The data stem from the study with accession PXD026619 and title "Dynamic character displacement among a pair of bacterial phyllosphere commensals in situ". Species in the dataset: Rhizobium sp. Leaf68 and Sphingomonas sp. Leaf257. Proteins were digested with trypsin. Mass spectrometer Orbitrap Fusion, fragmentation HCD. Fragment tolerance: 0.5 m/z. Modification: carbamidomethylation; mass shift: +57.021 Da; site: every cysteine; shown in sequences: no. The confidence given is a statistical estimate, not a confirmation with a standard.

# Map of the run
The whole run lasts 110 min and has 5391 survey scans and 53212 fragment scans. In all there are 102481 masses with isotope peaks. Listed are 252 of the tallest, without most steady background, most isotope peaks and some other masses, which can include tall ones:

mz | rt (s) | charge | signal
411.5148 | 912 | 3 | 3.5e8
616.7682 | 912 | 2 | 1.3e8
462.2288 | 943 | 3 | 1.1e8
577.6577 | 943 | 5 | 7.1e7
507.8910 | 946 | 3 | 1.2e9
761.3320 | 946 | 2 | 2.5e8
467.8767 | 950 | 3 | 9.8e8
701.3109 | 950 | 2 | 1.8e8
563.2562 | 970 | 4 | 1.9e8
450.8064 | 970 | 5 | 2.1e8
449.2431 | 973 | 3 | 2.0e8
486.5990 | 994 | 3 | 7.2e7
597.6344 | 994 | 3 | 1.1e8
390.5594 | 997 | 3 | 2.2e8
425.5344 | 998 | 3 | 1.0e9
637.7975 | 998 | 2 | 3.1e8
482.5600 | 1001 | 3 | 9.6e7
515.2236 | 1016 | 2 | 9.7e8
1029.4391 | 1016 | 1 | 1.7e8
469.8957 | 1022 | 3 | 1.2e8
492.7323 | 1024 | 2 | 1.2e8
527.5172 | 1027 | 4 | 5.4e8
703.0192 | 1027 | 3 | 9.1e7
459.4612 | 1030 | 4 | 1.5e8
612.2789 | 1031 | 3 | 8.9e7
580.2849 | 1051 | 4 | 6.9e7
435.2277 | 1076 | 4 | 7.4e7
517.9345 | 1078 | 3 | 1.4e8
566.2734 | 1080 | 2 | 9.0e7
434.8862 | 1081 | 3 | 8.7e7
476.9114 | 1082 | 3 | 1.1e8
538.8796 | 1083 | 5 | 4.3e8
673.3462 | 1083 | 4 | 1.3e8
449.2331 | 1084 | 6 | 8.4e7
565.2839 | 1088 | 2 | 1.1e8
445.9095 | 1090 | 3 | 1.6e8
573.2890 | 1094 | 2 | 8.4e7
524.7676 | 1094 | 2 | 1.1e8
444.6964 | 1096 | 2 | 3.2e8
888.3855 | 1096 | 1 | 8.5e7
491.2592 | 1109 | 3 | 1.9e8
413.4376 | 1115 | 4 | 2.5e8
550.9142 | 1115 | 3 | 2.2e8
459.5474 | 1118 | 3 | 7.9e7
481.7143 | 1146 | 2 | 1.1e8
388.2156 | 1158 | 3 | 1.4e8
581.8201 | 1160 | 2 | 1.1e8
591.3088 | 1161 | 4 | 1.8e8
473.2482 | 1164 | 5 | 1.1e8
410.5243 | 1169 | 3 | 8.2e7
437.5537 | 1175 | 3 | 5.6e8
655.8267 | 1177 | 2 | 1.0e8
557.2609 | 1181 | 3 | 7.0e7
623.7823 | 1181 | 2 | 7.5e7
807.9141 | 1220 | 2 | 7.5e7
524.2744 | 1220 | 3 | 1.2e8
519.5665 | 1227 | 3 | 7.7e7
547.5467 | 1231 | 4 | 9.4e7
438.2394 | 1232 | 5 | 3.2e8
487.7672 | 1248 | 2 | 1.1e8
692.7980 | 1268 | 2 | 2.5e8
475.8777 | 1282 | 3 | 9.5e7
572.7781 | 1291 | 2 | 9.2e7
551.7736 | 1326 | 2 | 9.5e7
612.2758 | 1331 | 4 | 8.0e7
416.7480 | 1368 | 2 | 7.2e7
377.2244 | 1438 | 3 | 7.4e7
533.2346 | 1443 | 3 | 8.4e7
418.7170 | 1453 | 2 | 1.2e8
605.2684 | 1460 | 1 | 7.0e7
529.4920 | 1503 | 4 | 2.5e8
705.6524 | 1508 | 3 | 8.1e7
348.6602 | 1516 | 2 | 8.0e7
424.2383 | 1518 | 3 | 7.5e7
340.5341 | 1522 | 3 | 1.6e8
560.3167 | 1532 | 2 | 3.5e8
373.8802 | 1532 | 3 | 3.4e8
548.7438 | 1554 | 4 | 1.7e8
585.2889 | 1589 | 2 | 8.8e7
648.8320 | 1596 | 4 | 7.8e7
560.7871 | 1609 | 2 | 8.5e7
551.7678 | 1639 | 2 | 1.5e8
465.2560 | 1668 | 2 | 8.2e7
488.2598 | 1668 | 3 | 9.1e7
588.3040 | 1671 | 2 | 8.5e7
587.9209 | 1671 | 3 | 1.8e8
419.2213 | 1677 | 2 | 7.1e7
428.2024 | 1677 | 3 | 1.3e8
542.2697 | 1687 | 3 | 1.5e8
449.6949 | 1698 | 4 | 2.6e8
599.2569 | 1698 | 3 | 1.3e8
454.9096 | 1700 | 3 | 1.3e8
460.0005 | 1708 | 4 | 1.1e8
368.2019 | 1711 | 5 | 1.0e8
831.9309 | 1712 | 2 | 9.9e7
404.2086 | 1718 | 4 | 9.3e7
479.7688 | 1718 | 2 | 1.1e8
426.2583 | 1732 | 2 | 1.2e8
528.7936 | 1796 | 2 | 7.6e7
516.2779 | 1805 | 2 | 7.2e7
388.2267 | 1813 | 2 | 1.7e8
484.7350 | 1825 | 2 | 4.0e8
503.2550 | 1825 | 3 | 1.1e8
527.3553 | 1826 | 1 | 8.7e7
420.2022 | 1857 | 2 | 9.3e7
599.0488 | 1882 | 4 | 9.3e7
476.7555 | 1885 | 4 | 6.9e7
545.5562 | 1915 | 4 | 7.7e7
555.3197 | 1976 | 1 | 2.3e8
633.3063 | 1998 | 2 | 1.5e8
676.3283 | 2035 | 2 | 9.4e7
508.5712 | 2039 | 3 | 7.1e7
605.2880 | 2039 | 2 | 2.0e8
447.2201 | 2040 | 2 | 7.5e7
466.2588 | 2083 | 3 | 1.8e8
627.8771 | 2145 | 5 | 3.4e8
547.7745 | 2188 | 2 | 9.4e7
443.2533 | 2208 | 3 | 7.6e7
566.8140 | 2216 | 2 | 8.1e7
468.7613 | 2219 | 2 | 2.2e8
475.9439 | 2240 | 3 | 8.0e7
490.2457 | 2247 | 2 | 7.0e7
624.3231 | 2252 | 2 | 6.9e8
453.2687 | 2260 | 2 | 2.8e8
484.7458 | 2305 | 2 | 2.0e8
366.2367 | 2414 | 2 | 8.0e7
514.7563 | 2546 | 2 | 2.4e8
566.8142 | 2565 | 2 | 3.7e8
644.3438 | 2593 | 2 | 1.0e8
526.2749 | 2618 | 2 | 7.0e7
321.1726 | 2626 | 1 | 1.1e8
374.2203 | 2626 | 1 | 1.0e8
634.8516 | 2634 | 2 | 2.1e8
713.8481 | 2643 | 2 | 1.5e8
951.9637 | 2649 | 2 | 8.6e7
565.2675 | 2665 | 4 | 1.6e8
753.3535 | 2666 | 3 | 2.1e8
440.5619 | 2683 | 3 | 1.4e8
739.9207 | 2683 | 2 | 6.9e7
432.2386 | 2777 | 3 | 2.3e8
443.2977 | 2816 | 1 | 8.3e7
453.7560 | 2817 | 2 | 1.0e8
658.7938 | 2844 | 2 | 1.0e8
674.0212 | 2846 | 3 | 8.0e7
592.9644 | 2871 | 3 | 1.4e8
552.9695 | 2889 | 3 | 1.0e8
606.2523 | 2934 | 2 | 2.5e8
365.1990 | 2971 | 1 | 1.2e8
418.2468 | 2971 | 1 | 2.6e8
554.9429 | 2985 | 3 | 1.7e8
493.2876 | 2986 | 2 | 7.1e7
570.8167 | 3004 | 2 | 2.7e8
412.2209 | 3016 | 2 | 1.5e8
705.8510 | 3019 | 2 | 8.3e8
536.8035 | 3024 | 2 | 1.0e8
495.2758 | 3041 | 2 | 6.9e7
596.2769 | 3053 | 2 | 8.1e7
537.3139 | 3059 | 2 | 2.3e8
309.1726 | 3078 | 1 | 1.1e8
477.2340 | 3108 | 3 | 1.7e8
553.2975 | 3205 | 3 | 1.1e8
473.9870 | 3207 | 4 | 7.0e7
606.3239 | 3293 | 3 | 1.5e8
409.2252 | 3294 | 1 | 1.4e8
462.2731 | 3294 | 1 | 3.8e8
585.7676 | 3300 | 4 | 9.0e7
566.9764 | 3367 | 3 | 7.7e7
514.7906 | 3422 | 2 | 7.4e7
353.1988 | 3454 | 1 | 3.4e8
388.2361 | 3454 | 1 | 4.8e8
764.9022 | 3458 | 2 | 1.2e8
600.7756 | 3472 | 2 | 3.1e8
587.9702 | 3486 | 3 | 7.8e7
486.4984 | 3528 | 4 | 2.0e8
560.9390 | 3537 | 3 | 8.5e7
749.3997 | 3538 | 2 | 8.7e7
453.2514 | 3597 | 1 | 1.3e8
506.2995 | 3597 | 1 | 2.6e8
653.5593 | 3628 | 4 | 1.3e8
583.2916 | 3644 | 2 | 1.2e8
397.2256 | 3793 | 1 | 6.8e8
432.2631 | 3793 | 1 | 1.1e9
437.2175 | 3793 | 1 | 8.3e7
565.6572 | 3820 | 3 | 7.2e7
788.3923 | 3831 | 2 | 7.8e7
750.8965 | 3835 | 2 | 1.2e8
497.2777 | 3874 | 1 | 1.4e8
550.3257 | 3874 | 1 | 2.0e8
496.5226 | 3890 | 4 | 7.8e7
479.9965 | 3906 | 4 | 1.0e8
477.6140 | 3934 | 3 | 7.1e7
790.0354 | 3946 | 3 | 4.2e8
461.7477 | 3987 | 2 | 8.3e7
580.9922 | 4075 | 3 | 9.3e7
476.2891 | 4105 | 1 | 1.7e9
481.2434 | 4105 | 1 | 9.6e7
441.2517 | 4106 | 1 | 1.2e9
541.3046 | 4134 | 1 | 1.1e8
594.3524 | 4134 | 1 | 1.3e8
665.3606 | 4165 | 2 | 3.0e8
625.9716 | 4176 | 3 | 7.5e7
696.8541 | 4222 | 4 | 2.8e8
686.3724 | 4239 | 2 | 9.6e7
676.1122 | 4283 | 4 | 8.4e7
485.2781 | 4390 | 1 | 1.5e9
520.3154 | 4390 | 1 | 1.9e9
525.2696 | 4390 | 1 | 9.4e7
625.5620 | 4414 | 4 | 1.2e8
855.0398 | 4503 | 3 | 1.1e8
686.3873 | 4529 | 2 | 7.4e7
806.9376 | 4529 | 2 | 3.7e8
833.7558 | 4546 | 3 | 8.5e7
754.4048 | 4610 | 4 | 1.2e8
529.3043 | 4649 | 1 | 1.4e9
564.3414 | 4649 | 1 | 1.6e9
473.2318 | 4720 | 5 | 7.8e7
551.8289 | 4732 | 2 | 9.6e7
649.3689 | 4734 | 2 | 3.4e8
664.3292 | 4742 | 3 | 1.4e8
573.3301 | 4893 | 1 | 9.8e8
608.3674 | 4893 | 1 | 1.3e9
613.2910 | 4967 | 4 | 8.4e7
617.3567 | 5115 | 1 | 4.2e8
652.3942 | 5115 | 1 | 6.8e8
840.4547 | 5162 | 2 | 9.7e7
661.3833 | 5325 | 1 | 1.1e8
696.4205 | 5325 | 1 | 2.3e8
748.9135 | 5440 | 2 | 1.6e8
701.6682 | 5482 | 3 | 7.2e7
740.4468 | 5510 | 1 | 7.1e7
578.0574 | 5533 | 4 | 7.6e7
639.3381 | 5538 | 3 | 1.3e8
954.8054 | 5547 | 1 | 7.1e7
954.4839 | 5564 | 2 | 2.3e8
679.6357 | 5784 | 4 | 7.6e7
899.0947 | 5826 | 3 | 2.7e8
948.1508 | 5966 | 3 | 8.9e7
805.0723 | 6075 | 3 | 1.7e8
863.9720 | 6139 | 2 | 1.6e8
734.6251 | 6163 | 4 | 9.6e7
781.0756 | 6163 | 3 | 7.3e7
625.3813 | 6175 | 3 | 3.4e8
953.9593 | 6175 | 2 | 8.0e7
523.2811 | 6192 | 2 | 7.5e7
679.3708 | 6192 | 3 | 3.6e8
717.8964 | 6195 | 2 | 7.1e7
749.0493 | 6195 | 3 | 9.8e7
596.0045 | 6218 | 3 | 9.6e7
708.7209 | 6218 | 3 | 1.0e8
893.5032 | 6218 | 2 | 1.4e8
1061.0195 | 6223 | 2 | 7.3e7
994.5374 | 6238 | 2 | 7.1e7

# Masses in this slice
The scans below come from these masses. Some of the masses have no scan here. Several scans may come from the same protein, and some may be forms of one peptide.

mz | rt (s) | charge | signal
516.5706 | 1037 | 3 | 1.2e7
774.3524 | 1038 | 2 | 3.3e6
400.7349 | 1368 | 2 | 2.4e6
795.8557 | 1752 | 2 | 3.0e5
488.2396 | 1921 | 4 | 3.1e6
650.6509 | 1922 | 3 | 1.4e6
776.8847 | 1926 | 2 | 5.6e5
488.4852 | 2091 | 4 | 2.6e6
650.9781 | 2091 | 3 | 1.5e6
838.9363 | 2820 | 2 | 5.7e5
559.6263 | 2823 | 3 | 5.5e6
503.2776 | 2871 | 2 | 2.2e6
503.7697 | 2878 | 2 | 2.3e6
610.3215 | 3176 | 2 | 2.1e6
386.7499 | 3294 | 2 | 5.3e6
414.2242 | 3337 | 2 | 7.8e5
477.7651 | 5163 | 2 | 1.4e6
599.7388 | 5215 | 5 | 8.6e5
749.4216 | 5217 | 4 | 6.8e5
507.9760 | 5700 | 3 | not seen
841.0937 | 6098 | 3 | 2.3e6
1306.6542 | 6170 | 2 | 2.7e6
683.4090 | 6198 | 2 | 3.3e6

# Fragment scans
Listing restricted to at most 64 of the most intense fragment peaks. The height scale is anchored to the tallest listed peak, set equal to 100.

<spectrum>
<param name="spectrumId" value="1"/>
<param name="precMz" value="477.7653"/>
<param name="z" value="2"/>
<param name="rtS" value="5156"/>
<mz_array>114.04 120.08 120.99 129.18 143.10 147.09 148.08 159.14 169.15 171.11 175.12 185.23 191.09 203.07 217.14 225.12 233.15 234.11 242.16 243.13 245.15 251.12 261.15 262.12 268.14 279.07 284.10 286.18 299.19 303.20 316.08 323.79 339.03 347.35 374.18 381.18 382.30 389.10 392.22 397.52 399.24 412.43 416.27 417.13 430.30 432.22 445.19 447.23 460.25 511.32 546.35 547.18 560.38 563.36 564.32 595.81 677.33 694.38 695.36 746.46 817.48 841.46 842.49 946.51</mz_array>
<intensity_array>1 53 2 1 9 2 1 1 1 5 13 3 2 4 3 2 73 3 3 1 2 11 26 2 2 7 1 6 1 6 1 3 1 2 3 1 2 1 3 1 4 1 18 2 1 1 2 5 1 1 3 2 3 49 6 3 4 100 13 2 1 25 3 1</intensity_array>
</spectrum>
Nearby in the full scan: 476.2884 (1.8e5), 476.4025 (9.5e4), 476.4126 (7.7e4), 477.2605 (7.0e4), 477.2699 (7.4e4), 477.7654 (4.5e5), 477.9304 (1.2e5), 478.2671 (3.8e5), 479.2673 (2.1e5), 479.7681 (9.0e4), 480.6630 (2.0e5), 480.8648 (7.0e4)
Annotation: 175.12 -> y1, 303.20 -> y2, 416.27 -> y3, 563.36 -> y4, 694.38 -> y5, 841.46 -> y6, 261.15 -> b2, 392.22 -> b3, 286.18 -> y2-NH3, 399.24 -> y3-NH3, 546.35 -> y4-NH3, 677.33 -> y5-NH3, 374.18 -> b3-H2O, 233.15 -> a2, 120.08 -> imm F, 417.13 -> y3 iso1, 564.32 -> y4 iso1, 695.36 -> y5 iso1, 842.49 -> y6 iso1
Possible sequences:
* LFMFLQR (secure)
Source protein: Probable potassium transport system protein Kup (kup, A0ABU5LV00, Sphingomonas sanguinis)

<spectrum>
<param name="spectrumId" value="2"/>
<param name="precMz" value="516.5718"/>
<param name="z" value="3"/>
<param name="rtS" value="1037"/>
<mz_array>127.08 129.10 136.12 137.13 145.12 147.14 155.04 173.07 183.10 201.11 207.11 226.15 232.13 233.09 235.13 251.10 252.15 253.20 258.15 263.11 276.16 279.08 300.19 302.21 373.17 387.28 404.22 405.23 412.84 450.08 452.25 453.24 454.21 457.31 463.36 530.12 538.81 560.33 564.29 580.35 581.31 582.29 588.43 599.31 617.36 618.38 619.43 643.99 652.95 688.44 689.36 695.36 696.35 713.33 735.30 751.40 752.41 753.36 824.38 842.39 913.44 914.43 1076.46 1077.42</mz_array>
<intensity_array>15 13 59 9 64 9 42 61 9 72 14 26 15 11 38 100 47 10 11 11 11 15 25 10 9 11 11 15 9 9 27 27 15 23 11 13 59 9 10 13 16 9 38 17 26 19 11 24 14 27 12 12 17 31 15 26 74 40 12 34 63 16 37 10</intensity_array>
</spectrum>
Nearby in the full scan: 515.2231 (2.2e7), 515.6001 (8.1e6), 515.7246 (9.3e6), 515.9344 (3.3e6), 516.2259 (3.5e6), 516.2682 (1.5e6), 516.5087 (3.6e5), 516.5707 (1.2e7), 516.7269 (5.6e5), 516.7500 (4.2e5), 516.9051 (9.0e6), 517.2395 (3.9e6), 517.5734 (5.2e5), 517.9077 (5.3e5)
Annotation: 147.14 -> y1, 276.16 -> y2, 405.23 -> y3, 599.31 -> y5, 300.19 -> y5++, 713.33 -> y6, 842.39 -> y7, 913.44 -> y8, 457.31 -> y8++, 1076.46 -> y9, 538.81 -> y9++, 588.43 -> y10++, 652.95 -> y11++, 688.44 -> y12++, 173.07 -> b2, 373.17 -> b4, 129.10 -> y1-H2O, 258.15 -> y2-H2O, 581.31 -> y5-H2O, 695.36 -> y6-H2O, 824.38 -> y7-H2O, 412.84 -> y7-H2O++, 155.04 -> b2-H2O, 226.15 -> b3-H2O, 617.36 -> b6-H2O, 145.12 -> a2, 136.12 -> imm Y, 914.43 -> y8 iso1, 1077.42 -> y9 iso1
Possible sequences:
* ATAEVYAENGHEEK (secure)
Source protein: Catalase-peroxidase (katG, A0ABU5LLH5, Sphingomonas sanguinis)

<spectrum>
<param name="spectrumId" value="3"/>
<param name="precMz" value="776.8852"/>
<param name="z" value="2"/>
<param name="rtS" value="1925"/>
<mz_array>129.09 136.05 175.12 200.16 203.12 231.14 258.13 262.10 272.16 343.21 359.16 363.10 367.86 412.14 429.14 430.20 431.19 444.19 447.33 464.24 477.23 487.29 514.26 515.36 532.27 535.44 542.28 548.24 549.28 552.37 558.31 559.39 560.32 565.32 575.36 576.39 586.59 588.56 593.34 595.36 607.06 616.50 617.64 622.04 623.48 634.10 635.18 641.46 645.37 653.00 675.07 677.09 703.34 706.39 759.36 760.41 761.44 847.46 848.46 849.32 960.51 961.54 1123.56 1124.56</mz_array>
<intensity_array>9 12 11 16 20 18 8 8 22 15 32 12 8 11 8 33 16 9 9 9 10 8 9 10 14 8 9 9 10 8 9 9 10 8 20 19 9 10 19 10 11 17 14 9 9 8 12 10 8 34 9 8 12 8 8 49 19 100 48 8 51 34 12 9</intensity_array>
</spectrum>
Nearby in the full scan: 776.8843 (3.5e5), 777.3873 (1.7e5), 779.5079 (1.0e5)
Annotation: 175.12 -> y1, 272.16 -> y2, 343.21 -> y3, 444.19 -> y4, 515.36 -> y5, 616.50 -> y6, 703.34 -> y7, 760.41 -> y8, 847.46 -> y9, 960.51 -> y10, 1123.56 -> y11, 231.14 -> b2, 359.16 -> b3, 430.20 -> b4, 593.34 -> b5, 706.39 -> b6, 653.00 -> y13-H2O++, 412.14 -> b4-H2O, 203.12 -> a2, 565.32 -> a5, 136.05 -> imm Y, 761.44 -> y8 iso1, 848.46 -> y9 iso1, 961.54 -> y10 iso1, 1124.56 -> y11 iso1
Possible sequences:
* TEQAYISGSTATAPR (secure)
Source protein: TonB-dependent receptor (HKX05_18220, A0A7Y7QTE9, Sphingomonas sanguinis)

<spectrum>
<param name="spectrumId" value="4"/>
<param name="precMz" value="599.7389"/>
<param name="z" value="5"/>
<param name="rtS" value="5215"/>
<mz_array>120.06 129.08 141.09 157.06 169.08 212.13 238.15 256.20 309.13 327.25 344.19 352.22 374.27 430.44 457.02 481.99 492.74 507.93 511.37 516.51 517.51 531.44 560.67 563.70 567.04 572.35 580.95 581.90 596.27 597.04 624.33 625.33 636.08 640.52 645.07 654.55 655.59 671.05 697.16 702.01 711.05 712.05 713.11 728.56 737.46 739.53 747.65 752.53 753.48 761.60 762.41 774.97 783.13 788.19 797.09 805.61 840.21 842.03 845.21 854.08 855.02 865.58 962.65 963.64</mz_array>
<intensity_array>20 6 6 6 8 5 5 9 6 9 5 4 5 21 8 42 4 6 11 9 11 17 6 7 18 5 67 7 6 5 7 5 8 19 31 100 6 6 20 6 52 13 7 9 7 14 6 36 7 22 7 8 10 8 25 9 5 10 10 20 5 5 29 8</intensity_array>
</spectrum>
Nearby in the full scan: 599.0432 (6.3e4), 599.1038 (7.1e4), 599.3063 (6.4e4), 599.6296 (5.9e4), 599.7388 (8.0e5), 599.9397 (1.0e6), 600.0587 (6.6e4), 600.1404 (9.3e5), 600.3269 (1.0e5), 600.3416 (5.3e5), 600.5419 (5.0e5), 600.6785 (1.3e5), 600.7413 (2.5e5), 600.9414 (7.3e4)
Annotation: 374.27 -> y3, 511.37 -> y4, 256.20 -> y4++, 624.33 -> y5, 865.58 -> y8, 962.65 -> y9, 481.99 -> y9++, 517.51 -> y10++, 645.07 -> y13++, 531.44 -> b10++, 580.95 -> b11++, 654.55 -> b12++, 761.60 -> b14++, 797.09 -> b15++, 854.08 -> b16++, 728.56 -> y15-H2O++, 752.53 -> b14-H2O++, 711.05 -> b13++ or b21+++, 120.06 -> imm F, 963.64 -> y9 iso1
Possible sequences:
* RPPERVPGTAVFLTANPASAPGALLHNLK (secure)
Source protein: Probable potassium transport system protein Kup (kup, A0ABU5LV00, Sphingomonas sanguinis)

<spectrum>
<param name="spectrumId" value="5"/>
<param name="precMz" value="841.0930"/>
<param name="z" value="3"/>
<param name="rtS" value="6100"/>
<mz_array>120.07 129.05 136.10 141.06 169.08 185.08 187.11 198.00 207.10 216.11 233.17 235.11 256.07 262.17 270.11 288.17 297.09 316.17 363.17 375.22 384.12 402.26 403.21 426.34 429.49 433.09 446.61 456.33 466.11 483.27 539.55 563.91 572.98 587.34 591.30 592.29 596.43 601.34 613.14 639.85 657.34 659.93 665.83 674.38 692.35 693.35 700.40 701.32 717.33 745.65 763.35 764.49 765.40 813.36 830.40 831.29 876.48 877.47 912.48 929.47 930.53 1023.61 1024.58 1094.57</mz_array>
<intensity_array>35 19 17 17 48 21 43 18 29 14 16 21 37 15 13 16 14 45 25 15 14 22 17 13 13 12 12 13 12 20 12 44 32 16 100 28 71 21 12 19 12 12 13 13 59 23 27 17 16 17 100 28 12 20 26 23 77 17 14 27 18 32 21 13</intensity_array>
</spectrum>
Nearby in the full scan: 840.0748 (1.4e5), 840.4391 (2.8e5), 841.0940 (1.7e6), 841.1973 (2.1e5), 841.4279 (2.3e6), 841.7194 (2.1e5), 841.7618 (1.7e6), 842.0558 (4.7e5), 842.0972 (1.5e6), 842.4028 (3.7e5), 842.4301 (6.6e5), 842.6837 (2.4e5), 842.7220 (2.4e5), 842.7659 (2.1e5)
Annotation: 262.17 -> y2, 363.17 -> y3, 591.30 -> y5, 692.35 -> y6, 763.35 -> y7, 876.48 -> y8, 1023.61 -> y9, 1094.57 -> y10, 596.43 -> y11++, 639.85 -> y12++, 235.11 -> b2, 717.33 -> b7, 830.40 -> b8, 929.47 -> b9, 572.98 -> b11++, 665.83 -> b13++, 813.36 -> b8-NH3, 912.48 -> b9-NH3, 207.10 -> a2, 120.07 -> imm F, 136.10 -> imm Y, 592.29 -> y5 iso1, 693.35 -> y6 iso1, 764.49 -> y7 iso1, 877.47 -> y8 iso1, 930.53 -> b9 iso1, 1024.58 -> y9 iso1
Possible sequences:
* AYGPDNVLVNTVSPAFIATPMTDK (secure)
Source protein: SDR family oxidoreductase (N4G62_06805, A0ABU5LP65, Sphingomonas sanguinis)

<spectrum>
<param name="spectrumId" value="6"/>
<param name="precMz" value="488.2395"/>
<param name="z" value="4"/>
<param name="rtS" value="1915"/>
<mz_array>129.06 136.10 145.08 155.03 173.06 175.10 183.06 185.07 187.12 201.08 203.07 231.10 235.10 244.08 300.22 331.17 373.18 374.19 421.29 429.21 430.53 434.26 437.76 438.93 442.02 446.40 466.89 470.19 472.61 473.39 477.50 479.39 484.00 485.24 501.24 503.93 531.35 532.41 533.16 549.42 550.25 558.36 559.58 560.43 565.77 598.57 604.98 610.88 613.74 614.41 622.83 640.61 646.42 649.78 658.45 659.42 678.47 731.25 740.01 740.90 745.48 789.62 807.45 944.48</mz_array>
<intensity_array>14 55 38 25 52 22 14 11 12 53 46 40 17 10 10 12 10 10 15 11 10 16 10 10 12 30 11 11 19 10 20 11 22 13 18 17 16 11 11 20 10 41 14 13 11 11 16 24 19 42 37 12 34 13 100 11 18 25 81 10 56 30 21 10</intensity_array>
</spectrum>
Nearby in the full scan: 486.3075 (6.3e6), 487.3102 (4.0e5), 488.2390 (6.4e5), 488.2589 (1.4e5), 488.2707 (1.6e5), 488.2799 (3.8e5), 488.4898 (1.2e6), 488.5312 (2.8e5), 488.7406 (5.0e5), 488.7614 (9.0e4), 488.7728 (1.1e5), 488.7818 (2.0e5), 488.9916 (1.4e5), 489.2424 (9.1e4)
Compared with scan 2, the neutral mass is about 402.24 Da heavier. The peaks in common include scan 2's b2 and b4. Shifted by that mass, divided by the ion's charge: that scan's y1 to 549.42 (y4 here), y2 to 678.47 (y5 here), y3 to 807.45 (y6 here), y5++ to 501.24 (y8++ here), y8++ to 658.45 (y11++ here).
Annotation: 175.10 -> y1, 421.29 -> y3, 549.42 -> y4, 678.47 -> y5, 807.45 -> y6, 944.48 -> y7, 501.24 -> y8++, 558.36 -> y9++, 622.83 -> y10++, 658.45 -> y11++, 740.01 -> y12++, 789.62 -> y13++, 173.06 -> b2, 244.08 -> b3, 373.18 -> b4, 503.93 -> b10++, 531.35 -> y4-H2O, 145.08 -> a2, 484.00 -> parent-H2O++++, 136.10 -> imm Y
Possible sequences:
* ATAEVYAENGHEEKFVR (secure)
Source protein: Catalase-peroxidase (katG, A0ABU5LLH5, Sphingomonas sanguinis)

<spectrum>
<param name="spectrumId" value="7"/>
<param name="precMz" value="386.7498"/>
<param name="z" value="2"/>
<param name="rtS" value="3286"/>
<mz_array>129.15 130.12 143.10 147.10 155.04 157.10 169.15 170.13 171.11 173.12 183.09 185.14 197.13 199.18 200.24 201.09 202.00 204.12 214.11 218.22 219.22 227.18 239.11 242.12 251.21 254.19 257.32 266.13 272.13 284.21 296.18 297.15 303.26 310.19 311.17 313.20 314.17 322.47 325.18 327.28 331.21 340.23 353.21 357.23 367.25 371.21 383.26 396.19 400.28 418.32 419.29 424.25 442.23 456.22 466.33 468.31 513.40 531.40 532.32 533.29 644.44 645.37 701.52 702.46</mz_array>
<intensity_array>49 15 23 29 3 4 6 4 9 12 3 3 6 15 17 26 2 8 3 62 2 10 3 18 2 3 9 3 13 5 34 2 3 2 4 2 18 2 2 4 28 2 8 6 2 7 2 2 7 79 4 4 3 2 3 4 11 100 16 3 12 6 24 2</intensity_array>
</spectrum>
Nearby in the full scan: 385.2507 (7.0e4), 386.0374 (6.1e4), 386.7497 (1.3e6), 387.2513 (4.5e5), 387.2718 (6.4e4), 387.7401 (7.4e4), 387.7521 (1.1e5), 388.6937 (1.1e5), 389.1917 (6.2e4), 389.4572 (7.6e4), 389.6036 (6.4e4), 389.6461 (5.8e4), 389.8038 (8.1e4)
Annotation: 147.10 -> y1, 218.22 -> y2, 331.21 -> y3, 418.32 -> y4, 531.40 -> y5, 644.44 -> y6, 701.52 -> y7, 129.15 -> b2, 242.12 -> b3, 442.23 -> b5, 200.24 -> y2-H2O, 400.28 -> y4-H2O, 513.40 -> y5-H2O, 257.32 -> y5-H2O++, 424.25 -> b5-H2O, 214.11 -> a3, 327.28 -> a4, 419.29 -> y4 iso1, 532.32 -> y5 iso1, 645.37 -> y6 iso1, 702.46 -> y7 iso1
Possible sequences:
* AGILSLAK (secure)
Source protein: SDR family oxidoreductase (N4G62_06805, A0ABU5LP65, Sphingomonas sanguinis)

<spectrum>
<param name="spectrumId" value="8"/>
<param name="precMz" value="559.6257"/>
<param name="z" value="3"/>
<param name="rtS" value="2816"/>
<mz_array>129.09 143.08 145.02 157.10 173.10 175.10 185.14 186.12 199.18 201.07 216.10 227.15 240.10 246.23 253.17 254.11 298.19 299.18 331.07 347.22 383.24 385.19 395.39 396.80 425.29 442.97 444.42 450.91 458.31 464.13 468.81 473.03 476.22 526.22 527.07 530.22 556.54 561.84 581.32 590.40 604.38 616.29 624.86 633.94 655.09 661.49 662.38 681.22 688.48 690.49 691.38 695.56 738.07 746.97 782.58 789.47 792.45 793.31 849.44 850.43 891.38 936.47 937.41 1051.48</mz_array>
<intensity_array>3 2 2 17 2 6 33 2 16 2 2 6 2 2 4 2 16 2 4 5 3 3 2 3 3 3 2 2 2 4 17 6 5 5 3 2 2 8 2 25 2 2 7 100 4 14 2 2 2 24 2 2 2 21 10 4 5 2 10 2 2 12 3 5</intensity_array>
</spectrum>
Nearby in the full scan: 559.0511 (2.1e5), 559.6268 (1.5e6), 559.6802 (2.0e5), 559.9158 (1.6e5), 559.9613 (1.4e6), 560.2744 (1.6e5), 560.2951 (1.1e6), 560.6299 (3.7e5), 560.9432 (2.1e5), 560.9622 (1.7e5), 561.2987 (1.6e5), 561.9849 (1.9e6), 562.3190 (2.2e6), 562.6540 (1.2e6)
Annotation: 175.10 -> y1, 246.23 -> y2, 347.22 -> y3, 476.22 -> y4, 604.38 -> y5, 661.49 -> y6, 792.45 -> y7, 396.80 -> y7++, 849.44 -> y8, 425.29 -> y8++, 936.47 -> y9, 468.81 -> y9++, 1051.48 -> y10, 526.22 -> y10++, 561.84 -> y11++, 590.40 -> y12++, 633.94 -> y13++, 690.49 -> y14++, 746.97 -> y15++, 782.58 -> y16++, 185.14 -> b2, 298.19 -> b3, 157.10 -> a2 or y1-H2O, 662.38 -> y6 iso1, 793.31 -> y7 iso1, 850.43 -> y8 iso1, 937.41 -> y9 iso1
Possible sequences:
* IALISGADSGMGKETAR (secure)
Source protein: SDR family oxidoreductase (N4G62_06805, A0ABU5LP65, Sphingomonas sanguinis)

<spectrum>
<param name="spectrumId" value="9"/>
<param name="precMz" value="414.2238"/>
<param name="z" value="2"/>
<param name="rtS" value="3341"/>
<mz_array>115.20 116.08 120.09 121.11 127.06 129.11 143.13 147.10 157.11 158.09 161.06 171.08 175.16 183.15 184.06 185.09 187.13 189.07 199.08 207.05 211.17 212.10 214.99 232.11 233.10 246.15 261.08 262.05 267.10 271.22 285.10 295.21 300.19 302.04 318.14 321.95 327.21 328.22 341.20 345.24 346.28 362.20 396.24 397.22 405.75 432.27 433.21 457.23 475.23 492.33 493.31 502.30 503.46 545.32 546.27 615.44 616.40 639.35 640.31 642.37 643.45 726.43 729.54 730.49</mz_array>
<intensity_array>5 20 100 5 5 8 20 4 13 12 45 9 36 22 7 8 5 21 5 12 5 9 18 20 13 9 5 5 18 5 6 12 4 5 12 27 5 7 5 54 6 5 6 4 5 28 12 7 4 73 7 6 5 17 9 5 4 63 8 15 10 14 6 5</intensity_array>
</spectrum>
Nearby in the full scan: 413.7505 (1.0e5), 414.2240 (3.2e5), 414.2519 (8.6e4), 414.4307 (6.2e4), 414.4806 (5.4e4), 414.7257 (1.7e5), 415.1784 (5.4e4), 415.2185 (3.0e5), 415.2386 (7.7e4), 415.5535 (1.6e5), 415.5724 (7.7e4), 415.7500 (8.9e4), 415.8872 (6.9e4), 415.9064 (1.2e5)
Annotation: 175.16 -> y1, 232.11 -> y2, 345.24 -> y3, 492.33 -> y4, 639.35 -> y5, 726.43 -> y6, 189.07 -> b2, 157.11 -> y1-H2O, 327.21 -> y3-H2O, 328.22 -> y3-NH3, 475.23 -> y4-NH3, 171.08 -> b2-H2O, 318.14 -> b3-H2O, 161.06 -> a2, 120.09 -> imm F, 493.31 -> y4 iso1, 640.31 -> y5 iso1
Possible sequences:
* TSFFIGR (secure)
Source protein: a variant or close relative of Probable potassium transport system protein Kup (kup, A0ABU5LV00, Sphingomonas sanguinis)

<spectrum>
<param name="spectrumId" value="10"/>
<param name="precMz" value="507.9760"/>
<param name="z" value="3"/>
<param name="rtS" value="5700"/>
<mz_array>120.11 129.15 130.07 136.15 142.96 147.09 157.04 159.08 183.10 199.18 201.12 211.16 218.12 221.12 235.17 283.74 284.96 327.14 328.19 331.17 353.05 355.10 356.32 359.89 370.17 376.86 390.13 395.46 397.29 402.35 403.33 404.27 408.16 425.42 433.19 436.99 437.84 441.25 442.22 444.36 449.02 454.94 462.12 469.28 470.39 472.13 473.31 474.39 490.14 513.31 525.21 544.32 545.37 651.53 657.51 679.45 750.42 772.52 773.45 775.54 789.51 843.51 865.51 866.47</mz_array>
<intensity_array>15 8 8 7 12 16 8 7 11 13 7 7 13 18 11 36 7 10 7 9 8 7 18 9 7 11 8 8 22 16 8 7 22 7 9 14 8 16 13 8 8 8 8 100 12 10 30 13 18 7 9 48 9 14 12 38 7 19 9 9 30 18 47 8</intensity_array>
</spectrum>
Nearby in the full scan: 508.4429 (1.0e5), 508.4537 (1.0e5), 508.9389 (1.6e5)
Annotation: 147.09 -> y1, 218.12 -> y2, 331.17 -> y3, 402.35 -> y4, 473.31 -> y5, 544.32 -> y6, 657.51 -> y7, 772.52 -> y8, 843.51 -> y9, 356.32 -> b3, 469.28 -> b4, 235.17 -> b4++, 283.74 -> b5++, 679.45 -> b6, 750.42 -> b7, 865.51 -> b8, 433.19 -> b8++, 490.14 -> b9++, 525.21 -> b10++, 201.12 -> y2-NH3, 470.39 -> b4 iso1, 545.37 -> y6 iso1, 773.45 -> y8 iso1, 866.47 -> b8 iso1
Possible sequences:
* RQAIPLADLAAALAK (secure)
Source protein: Probable potassium transport system protein Kup (kup, A0ABU5LV00, Sphingomonas sanguinis)

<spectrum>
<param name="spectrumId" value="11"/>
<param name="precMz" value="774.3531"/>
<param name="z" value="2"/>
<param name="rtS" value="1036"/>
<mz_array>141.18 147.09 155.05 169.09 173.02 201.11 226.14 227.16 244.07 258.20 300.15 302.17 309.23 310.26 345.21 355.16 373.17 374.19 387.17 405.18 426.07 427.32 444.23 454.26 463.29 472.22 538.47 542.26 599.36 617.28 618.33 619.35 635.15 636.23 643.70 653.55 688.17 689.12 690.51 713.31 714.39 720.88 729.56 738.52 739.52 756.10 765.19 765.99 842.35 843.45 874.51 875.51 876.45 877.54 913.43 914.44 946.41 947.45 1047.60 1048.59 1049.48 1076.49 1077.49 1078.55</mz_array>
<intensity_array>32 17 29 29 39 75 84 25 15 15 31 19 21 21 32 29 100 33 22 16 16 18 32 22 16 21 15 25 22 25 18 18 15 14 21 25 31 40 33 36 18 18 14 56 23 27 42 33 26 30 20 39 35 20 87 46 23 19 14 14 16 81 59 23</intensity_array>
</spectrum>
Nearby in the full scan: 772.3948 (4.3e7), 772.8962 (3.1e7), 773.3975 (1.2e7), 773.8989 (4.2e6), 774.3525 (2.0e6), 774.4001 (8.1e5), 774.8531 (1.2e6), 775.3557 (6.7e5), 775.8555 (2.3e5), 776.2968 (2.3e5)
The same neutral mass as scan 2, in a different charge state and at about the same time. The peaks in common include that scan's b4, y1, y3, y5, y6, y7, y8 and y9.
Annotation: 147.09 -> y1, 405.18 -> y3, 542.26 -> y4, 599.36 -> y5, 713.31 -> y6, 842.35 -> y7, 913.43 -> y8, 1076.49 -> y9, 173.02 -> b2, 244.07 -> b3, 373.17 -> b4, 472.22 -> b5, 387.17 -> y3-H2O, 155.05 -> b2-H2O, 226.14 -> b3-H2O, 355.16 -> b4-H2O, 454.26 -> b5-H2O, 617.28 -> b6-H2O, 345.21 -> a4, 444.23 -> a5, 765.19 -> parent-H2O++, 374.19 -> b4 iso1, 714.39 -> y6 iso1, 914.44 -> y8 iso1, 1077.49 -> y9 iso1
Possible sequences:
* ATAEVYAENGHEEK (secure)
Source protein: Catalase-peroxidase (katG, A0ABU5LLH5, Sphingomonas sanguinis)

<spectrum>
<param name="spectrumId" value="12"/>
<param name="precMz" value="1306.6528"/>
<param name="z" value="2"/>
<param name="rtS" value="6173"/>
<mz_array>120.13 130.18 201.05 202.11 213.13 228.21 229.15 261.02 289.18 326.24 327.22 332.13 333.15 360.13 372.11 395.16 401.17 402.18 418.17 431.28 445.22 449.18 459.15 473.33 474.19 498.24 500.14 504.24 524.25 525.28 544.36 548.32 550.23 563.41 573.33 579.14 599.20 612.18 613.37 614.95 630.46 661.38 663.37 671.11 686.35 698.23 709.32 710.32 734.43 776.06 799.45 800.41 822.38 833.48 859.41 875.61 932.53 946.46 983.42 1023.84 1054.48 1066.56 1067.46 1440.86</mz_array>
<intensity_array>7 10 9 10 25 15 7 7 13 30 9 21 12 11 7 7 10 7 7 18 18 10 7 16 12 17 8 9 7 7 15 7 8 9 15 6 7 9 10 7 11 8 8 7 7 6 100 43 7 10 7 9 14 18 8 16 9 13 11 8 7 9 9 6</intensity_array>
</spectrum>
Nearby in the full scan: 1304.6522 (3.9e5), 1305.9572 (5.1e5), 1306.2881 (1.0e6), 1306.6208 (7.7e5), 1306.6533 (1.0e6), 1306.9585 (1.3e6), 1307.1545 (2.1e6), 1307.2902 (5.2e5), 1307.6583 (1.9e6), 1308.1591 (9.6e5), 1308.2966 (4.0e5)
Annotation: 289.18 -> y3, 449.18 -> y4, 612.18 -> y5, 709.32 -> y6, 822.38 -> y7, 1066.56 -> y9, 213.13 -> b2, 326.24 -> b3, 473.33 -> b4, 544.36 -> b5, 875.61 -> b8, 946.46 -> b9, 130.18 -> y1-NH3, 201.05 -> y2-NH3, 431.28 -> y4-H2O, 613.37 -> b6-H2O, 445.22 -> a4, 120.13 -> imm F, 710.32 -> y6 iso1
Possible sequences:
* IVLFASEDAVQPYIN[Deamidated]ELPYCAAK (probable)
Source protein: SDR family oxidoreductase (N4G62_06805, A0ABU5LP65, Sphingomonas sanguinis)

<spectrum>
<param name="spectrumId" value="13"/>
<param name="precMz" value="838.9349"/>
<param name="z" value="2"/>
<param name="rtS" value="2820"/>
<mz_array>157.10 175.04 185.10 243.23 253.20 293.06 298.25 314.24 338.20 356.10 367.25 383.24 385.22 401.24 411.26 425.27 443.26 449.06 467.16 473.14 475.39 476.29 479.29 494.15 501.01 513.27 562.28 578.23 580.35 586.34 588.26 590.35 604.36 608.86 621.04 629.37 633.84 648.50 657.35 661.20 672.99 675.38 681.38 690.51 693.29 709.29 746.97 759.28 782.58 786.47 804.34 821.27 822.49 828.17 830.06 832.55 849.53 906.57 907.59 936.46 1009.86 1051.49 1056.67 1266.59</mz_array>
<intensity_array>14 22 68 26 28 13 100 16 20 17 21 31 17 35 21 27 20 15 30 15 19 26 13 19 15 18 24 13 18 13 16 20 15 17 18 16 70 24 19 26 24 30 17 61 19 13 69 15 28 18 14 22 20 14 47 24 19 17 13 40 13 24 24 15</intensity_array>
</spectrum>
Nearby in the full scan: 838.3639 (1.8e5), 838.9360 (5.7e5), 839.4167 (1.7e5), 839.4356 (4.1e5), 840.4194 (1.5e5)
Same neutral mass as scan 8, in a different charge state and at about the same time. The peaks in common include that scan's y8++, y9, y10, y12++, y13++, y14++, y15++ and y16++.
Annotation: 175.04 -> y1, 476.29 -> y4, 604.36 -> y5, 849.53 -> y8, 425.27 -> y8++, 936.46 -> y9, 1051.49 -> y10, 590.35 -> y12++, 1266.59 -> y13, 633.84 -> y13++, 690.51 -> y14++, 746.97 -> y15++, 782.58 -> y16++, 185.10 -> b2, 298.25 -> b3, 411.26 -> b4, 586.34 -> y5-H2O, 383.24 -> a4, 157.10 -> a2 or y1-H2O, 830.06 -> parent-H2O++
Possible sequences:
* IALISGADSGMGKETAR (secure)
Source protein: SDR family oxidoreductase (N4G62_06805, A0ABU5LP65, Sphingomonas sanguinis)

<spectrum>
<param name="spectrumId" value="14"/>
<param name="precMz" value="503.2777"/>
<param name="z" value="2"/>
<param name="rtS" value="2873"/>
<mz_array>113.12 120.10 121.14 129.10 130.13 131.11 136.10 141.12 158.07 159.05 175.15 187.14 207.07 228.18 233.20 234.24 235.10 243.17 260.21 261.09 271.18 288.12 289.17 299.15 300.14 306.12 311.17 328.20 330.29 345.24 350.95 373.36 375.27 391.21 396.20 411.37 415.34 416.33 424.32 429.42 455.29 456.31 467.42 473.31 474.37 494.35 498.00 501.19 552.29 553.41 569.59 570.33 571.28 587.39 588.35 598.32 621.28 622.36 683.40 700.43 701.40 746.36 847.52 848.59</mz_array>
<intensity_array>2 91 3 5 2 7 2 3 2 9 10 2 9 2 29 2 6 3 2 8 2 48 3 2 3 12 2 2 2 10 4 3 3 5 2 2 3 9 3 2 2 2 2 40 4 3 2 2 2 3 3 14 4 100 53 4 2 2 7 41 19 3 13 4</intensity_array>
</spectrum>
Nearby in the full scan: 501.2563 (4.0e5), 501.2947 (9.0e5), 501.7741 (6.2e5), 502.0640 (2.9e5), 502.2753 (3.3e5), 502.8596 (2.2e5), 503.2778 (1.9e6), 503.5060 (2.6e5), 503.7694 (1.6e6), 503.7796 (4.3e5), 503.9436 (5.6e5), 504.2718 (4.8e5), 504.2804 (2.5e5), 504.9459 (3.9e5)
Annotation: 175.15 -> y1, 345.24 -> y3, 416.33 -> y4, 473.31 -> y5, 587.39 -> y6, 700.43 -> y7, 847.52 -> y8, 424.32 -> y8++, 159.05 -> b2, 306.12 -> b3, 271.18 -> y2-NH3, 328.20 -> y3-NH3, 456.31 -> y5-NH3, 570.33 -> y6-NH3, 683.40 -> y7-NH3, 141.12 -> b2-H2O, 131.11 -> a2, 391.21 -> a4, 288.12 -> y2 or b3-H2O, 494.35 -> parent-H2O++, 120.10 -> imm F, 474.37 -> y5 iso1, 571.28 -> y6-NH3 iso1, 701.40 -> y7 iso1, 848.59 -> y8 iso1
Possible sequences:
* ASFINGAGIR (favoured)
* ASFINGAGLR (outside chance)
Mass alone cannot separate the I and L versions.
Source protein: SDR family oxidoreductase (N4G62_06805, A0ABU5LP65, Sphingomonas sanguinis)

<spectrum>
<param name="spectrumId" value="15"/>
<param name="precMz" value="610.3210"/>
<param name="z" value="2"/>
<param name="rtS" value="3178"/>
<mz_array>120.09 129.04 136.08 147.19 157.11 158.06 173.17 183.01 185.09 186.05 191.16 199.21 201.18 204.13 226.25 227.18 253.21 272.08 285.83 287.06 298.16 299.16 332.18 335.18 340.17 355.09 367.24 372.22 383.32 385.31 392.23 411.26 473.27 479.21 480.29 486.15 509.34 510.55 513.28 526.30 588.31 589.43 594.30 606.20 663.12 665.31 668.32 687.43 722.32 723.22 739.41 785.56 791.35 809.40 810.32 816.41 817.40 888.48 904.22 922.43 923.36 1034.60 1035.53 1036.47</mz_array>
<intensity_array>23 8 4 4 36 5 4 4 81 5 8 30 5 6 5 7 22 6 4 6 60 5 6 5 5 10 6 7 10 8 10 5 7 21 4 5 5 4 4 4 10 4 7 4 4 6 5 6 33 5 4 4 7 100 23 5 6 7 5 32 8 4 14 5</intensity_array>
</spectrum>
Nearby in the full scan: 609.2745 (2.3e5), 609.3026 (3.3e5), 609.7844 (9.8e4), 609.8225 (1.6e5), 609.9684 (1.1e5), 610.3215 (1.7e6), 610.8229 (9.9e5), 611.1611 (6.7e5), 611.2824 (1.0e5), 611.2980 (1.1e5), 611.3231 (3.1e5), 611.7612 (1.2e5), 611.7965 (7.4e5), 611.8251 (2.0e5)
Relative to scan 13, the neutral mass is about 457.23 Da lighter. The peaks in common include scan 13's b2, b3 and b4. Shifted by that mass: that scan's y5 to 147.19 (y1 here), y8 to 392.23 (y4 here), y9 to 479.21 (y5 here), y10 to 594.30 (y6 here), y13 to 809.40 (y9 here).
Annotation: 147.19 -> y1, 204.13 -> y2, 335.18 -> y3, 392.23 -> y4, 479.21 -> y5, 594.30 -> y6, 665.31 -> y7, 722.32 -> y8, 809.40 -> y9, 922.43 -> y10, 1035.53 -> y11, 185.09 -> b2, 298.16 -> b3, 411.26 -> b4, 129.04 -> y1-H2O, 791.35 -> y9-H2O, 157.11 -> a2, 383.32 -> a4, 723.22 -> y8 iso1, 810.32 -> y9 iso1, 923.36 -> y10 iso1, 1036.47 -> y11 iso1
Possible sequences:
* IALISGADSGMGK (secure)
Source protein: SDR family oxidoreductase (N4G62_06805, A0ABU5LP65, Sphingomonas sanguinis)

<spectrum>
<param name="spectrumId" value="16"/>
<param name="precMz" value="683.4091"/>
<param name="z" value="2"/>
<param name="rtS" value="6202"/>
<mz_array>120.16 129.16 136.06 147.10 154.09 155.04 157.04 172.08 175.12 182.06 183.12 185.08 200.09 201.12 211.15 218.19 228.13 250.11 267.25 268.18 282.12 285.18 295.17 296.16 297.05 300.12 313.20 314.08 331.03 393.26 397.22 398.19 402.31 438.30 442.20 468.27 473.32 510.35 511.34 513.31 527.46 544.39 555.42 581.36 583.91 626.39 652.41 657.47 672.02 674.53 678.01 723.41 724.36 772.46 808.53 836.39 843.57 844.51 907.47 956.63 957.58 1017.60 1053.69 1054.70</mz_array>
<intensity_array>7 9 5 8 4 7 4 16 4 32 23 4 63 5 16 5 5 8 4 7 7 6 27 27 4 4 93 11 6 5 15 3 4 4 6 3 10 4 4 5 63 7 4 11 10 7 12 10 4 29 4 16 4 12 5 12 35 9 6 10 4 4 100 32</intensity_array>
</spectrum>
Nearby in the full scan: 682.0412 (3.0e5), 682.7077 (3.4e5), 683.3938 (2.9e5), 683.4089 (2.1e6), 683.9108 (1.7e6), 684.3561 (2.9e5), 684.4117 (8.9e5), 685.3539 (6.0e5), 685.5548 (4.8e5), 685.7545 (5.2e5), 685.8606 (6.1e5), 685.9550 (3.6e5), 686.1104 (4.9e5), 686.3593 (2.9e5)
Against scan 10, this peptide measures about 156.10 Da lighter. The peaks in common include scan 10's y1, y2, y4, y5, y6, y7, y8 and y9. Shifted by that mass: scan 10's b3 to 200.09 (b2 here), b4 to 313.20 (b3 here).
Annotation: 147.10 -> y1, 218.19 -> y2, 402.31 -> y4, 473.32 -> y5, 544.39 -> y6, 657.47 -> y7, 772.46 -> y8, 843.57 -> y9, 956.63 -> y10, 1053.69 -> y11, 527.46 -> y11++, 583.91 -> y12++, 200.09 -> b2, 313.20 -> b3, 129.16 -> y1-H2O, 182.06 -> b2-H2O, 295.17 -> b3-H2O, 393.26 -> b4-NH3, 1017.60 -> b11-H2O, 172.08 -> a2, 285.18 -> a3, 674.53 -> parent-H2O++, 844.51 -> y9 iso1, 957.58 -> y10 iso1, 1054.70 -> y11 iso1
Possible sequences:
* QAIPLADLAAALAK (secure)
Source protein: Probable potassium transport system protein Kup (kup, A0ABU5LV00, Sphingomonas sanguinis)

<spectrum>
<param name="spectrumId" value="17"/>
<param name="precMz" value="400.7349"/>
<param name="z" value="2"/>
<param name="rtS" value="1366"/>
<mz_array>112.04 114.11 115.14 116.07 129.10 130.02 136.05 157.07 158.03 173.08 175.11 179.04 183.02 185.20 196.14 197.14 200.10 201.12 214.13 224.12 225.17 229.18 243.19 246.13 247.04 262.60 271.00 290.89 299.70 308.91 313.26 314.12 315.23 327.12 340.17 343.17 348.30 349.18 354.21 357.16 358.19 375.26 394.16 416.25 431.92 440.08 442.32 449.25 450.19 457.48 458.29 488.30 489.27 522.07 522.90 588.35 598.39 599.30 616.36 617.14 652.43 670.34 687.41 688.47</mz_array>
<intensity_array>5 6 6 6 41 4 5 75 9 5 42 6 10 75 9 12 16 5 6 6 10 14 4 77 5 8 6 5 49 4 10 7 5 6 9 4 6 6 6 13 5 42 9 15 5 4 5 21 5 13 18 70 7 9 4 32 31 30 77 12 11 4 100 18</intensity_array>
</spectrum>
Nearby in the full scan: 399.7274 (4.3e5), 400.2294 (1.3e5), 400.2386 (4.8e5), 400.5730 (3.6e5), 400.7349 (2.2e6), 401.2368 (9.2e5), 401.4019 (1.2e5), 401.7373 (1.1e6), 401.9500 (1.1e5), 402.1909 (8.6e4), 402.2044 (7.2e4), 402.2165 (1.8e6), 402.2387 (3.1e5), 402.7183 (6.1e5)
Annotation: 175.11 -> y1, 246.13 -> y2, 375.26 -> y3, 488.30 -> y4, 616.36 -> y5, 687.41 -> y6, 185.20 -> b2, 313.26 -> b3, 229.18 -> y2-NH3, 357.16 -> y3-H2O, 670.34 -> y6-NH3, 157.07 -> a2 or y1-H2O, 489.27 -> y4 iso1, 688.47 -> y6 iso1
Possible sequences:
* IAQIEAR (probable)
Source protein: Peptide chain release factor 1 (prfA, A0ABU5LV63, Sphingomonas sanguinis)

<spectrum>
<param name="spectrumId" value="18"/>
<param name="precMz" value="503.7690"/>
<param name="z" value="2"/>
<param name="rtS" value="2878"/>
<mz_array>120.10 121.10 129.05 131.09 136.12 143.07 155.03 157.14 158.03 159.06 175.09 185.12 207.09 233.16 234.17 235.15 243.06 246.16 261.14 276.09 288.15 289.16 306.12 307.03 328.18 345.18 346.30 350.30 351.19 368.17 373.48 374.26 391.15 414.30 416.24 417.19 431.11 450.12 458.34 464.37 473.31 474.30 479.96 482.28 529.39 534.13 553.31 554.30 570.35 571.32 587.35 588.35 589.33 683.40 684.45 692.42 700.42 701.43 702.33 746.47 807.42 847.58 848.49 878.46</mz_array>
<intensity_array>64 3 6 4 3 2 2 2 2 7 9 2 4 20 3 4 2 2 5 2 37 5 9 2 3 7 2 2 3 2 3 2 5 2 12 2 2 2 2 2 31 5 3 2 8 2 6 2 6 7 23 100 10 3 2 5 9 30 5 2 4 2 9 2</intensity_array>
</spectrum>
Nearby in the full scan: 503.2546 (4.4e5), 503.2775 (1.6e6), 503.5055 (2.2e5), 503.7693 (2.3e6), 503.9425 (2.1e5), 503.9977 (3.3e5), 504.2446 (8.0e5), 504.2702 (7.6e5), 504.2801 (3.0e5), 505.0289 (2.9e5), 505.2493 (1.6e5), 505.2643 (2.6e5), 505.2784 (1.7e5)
Annotation: 175.09 -> y1, 288.15 -> y2, 345.18 -> y3, 416.24 -> y4, 473.31 -> y5, 588.35 -> y6, 701.43 -> y7, 351.19 -> y7++, 848.49 -> y8, 159.06 -> b2, 306.12 -> b3, 328.18 -> y3-NH3, 571.32 -> y6-NH3, 683.40 -> y7-H2O, 131.09 -> a2, 391.15 -> a4, 120.10 -> imm F, 417.19 -> y4 iso1, 474.30 -> y5 iso1, 589.33 -> y6 iso1
Possible sequences:
* ASFIN[Deamidated]GAGIR (probable)
Source protein: SDR family oxidoreductase (N4G62_06805, A0ABU5LP65, Sphingomonas sanguinis)

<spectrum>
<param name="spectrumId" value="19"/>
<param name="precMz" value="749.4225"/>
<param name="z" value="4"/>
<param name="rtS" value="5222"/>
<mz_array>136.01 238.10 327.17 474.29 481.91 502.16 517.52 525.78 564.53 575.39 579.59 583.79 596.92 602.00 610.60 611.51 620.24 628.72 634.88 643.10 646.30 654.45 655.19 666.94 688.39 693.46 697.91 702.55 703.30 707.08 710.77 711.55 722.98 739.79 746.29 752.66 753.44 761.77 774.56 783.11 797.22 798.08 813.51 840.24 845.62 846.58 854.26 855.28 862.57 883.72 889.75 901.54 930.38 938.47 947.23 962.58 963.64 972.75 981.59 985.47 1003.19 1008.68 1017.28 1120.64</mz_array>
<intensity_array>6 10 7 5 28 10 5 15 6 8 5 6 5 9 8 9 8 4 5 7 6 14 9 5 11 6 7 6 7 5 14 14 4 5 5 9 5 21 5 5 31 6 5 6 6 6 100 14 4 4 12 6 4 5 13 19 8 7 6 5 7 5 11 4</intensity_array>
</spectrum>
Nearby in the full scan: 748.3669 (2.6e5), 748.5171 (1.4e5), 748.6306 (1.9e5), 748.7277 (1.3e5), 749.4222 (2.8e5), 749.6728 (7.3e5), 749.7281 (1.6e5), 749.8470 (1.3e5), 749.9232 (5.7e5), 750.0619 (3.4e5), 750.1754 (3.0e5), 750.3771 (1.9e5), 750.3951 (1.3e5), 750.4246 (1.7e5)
The same neutral mass as scan 4, in a different charge state and at about the same time. Shared peaks include scan 4's b12++, b14++, b15++, b16++, y9 and y9++.
Annotation: 962.58 -> y9, 481.91 -> y9++, 1120.64 -> y11, 1003.19 -> y20++, 947.23 -> y28+++, 889.75 -> b8, 654.45 -> b12++, 761.77 -> b14++, 797.22 -> b15++, 854.26 -> b16++, 602.00 -> b17+++, 981.59 -> b19++, 1017.28 -> b20++, 752.66 -> b14-H2O++, 525.78 -> y16+++ or b15-H2O+++, 710.77 -> b13++ or b21+++, 963.64 -> y9 iso1
Possible sequences:
* RPPERVPGTAVFLTANPASAPGALLHNLK (probable)
Source protein: Probable potassium transport system protein Kup (kup, A0ABU5LV00, Sphingomonas sanguinis)

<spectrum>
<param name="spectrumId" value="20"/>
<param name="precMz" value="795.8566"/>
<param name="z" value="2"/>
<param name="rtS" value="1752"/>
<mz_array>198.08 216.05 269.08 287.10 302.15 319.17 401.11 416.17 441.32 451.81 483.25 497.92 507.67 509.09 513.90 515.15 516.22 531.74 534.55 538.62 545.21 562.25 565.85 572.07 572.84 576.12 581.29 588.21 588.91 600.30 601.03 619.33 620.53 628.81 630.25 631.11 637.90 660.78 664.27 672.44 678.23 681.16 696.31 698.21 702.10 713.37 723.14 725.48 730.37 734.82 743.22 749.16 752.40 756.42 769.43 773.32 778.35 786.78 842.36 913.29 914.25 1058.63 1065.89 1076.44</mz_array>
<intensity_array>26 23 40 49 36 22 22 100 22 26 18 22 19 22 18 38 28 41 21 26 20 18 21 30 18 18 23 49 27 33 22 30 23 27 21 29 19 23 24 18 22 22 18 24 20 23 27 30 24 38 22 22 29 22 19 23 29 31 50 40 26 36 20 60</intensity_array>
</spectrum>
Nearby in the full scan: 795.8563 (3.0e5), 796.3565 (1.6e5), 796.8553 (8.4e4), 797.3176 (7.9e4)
Relative to scan 2, the neutral mass is about 43.01 Da heavier. Shared peaks include scan 2's y6, y7, y8, y9 and y10++. Shifted by that mass: scan 2's b2 to 216.05, b4 to 416.17.
Annotation: 713.37 -> y6, 842.36 -> y7, 913.29 -> y8, 1076.44 -> y9, 588.21 -> y10++, 216.05 -> b2, 287.10 -> b3, 416.17 -> b4, 515.15 -> b5, 678.23 -> b6, 581.29 -> y5-H2O, 696.31 -> y6-NH3, 198.08 -> b2-H2O, 269.08 -> b3-H2O, 786.78 -> parent-H2O++, 914.25 -> y8 iso1
Possible sequences:
* [Carbamyl]-ATAEVYAENGHEEK (probable)
Source protein: Catalase-peroxidase (katG, A0ABU5LLH5, Sphingomonas sanguinis)

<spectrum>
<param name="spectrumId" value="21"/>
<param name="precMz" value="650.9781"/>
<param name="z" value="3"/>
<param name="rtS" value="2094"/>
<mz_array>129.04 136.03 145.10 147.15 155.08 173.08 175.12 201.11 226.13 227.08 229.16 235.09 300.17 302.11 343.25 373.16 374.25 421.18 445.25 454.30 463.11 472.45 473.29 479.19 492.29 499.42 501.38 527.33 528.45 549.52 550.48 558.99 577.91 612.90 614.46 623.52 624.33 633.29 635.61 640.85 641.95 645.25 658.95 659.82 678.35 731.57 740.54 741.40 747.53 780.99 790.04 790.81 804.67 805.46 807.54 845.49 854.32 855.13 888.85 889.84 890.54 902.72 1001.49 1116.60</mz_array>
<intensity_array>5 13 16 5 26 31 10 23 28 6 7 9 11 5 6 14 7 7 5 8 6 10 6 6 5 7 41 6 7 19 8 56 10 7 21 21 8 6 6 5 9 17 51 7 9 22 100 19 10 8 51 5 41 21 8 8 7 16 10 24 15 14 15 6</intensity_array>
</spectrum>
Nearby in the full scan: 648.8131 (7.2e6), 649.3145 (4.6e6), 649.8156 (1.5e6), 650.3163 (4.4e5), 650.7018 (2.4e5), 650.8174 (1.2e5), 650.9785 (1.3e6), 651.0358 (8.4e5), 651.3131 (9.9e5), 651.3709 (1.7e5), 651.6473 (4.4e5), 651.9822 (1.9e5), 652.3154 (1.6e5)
Against scan 6, the neutral mass is about 0.98 Da heavier. Recurring here: that scan's y1, y3, y4, y5, y6, y8++, y11++ and y13++.
Annotation: 175.12 -> y1, 421.18 -> y3, 549.52 -> y4, 678.35 -> y5, 807.54 -> y6, 1001.49 -> y8, 501.38 -> y8++, 1116.60 -> y9, 558.99 -> y9++, 623.52 -> y10++, 658.95 -> y11++, 740.54 -> y12++, 790.04 -> y13++, 854.32 -> y14++, 889.84 -> y15++, 173.08 -> b2, 373.16 -> b4, 888.85 -> b16++, 492.29 -> y8-H2O++, 614.46 -> y10-H2O++, 731.57 -> y12-H2O++, 780.99 -> y13-H2O++, 845.49 -> y14-H2O++, 155.08 -> b2-H2O, 226.13 -> b3-H2O, 454.30 -> b5-H2O, 145.10 -> a2, 645.25 -> parent-H2O+++, 136.03 -> imm Y, 550.48 -> y4 iso1
Possible sequences:
* ATAEVYAEN[Deamidated]GHEEKFVR (secure)
Source protein: Catalase-peroxidase (katG, A0ABU5LLH5, Sphingomonas sanguinis)

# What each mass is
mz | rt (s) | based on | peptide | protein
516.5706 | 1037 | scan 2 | ATAEVYAENGHEEK | katG
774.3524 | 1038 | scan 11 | ATAEVYAENGHEEK | katG
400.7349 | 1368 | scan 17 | IAQIEAR | prfA
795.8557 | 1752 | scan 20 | [Carbamyl]-ATAEVYAENGHEEK | katG
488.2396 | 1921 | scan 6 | ATAEVYAENGHEEKFVR | katG
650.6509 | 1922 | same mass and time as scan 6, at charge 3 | ATAEVYAENGHEEKFVR | katG
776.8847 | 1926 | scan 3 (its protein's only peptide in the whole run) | TEQAYISGSTATAPR | TonB-dependent receptor (A0A7Y7QTE9) (rests on one peptide)
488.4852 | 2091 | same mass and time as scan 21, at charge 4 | ATAEVYAEN[Deamidated]GHEEKFVR | katG
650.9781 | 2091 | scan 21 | ATAEVYAEN[Deamidated]GHEEKFVR | katG
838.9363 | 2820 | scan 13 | IALISGADSGMGKETAR | SDR family oxidoreductase (A0ABU5LP65)
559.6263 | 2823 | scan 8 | IALISGADSGMGKETAR | SDR family oxidoreductase (A0ABU5LP65)
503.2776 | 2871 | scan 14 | ASFINGAGIR (I or L uncertain) | SDR family oxidoreductase (A0ABU5LP65)
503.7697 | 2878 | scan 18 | ASFIN[Deamidated]GAGIR | SDR family oxidoreductase (A0ABU5LP65)
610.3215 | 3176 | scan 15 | IALISGADSGMGK | SDR family oxidoreductase (A0ABU5LP65)
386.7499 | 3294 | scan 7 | AGILSLAK | SDR family oxidoreductase (A0ABU5LP65)
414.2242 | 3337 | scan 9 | TSFFIGR | a variant or close relative of kup
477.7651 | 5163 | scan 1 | LFMFLQR | kup
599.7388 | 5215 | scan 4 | RPPERVPGTAVFLTANPASAPGALLHNLK | kup
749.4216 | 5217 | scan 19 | RPPERVPGTAVFLTANPASAPGALLHNLK | kup
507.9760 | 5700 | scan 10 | RQAIPLADLAAALAK | kup
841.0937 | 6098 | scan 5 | AYGPDNVLVNTVSPAFIATPMTDK | SDR family oxidoreductase (A0ABU5LP65)
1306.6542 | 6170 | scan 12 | IVLFASEDAVQPYIN[Deamidated]ELPYCAAK | SDR family oxidoreductase (A0ABU5LP65)
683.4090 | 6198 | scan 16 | QAIPLADLAAALAK | kup

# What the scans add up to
- Scans 1, 4, 9, 10, 16 and 19: 5 peptides of Probable potassium transport system protein Kup (kup, A0ABU5LV00, Sphingomonas sanguinis) or of its close relatives.
- Scans 2, 6, 11, 20 and 21: 2 peptides of Catalase-peroxidase (katG, A0ABU5LLH5, Sphingomonas sanguinis). These scans cover residues 697-713 of its 741 residues.
- Scans 5, 7, 8, 12, 13, 14, 15 and 18: 6 peptides of SDR family oxidoreductase (N4G62_06805, A0ABU5LP65, Sphingomonas sanguinis). These scans cover residues 9-25, 138-168, 173-196 and 247-256 of its 267 residues.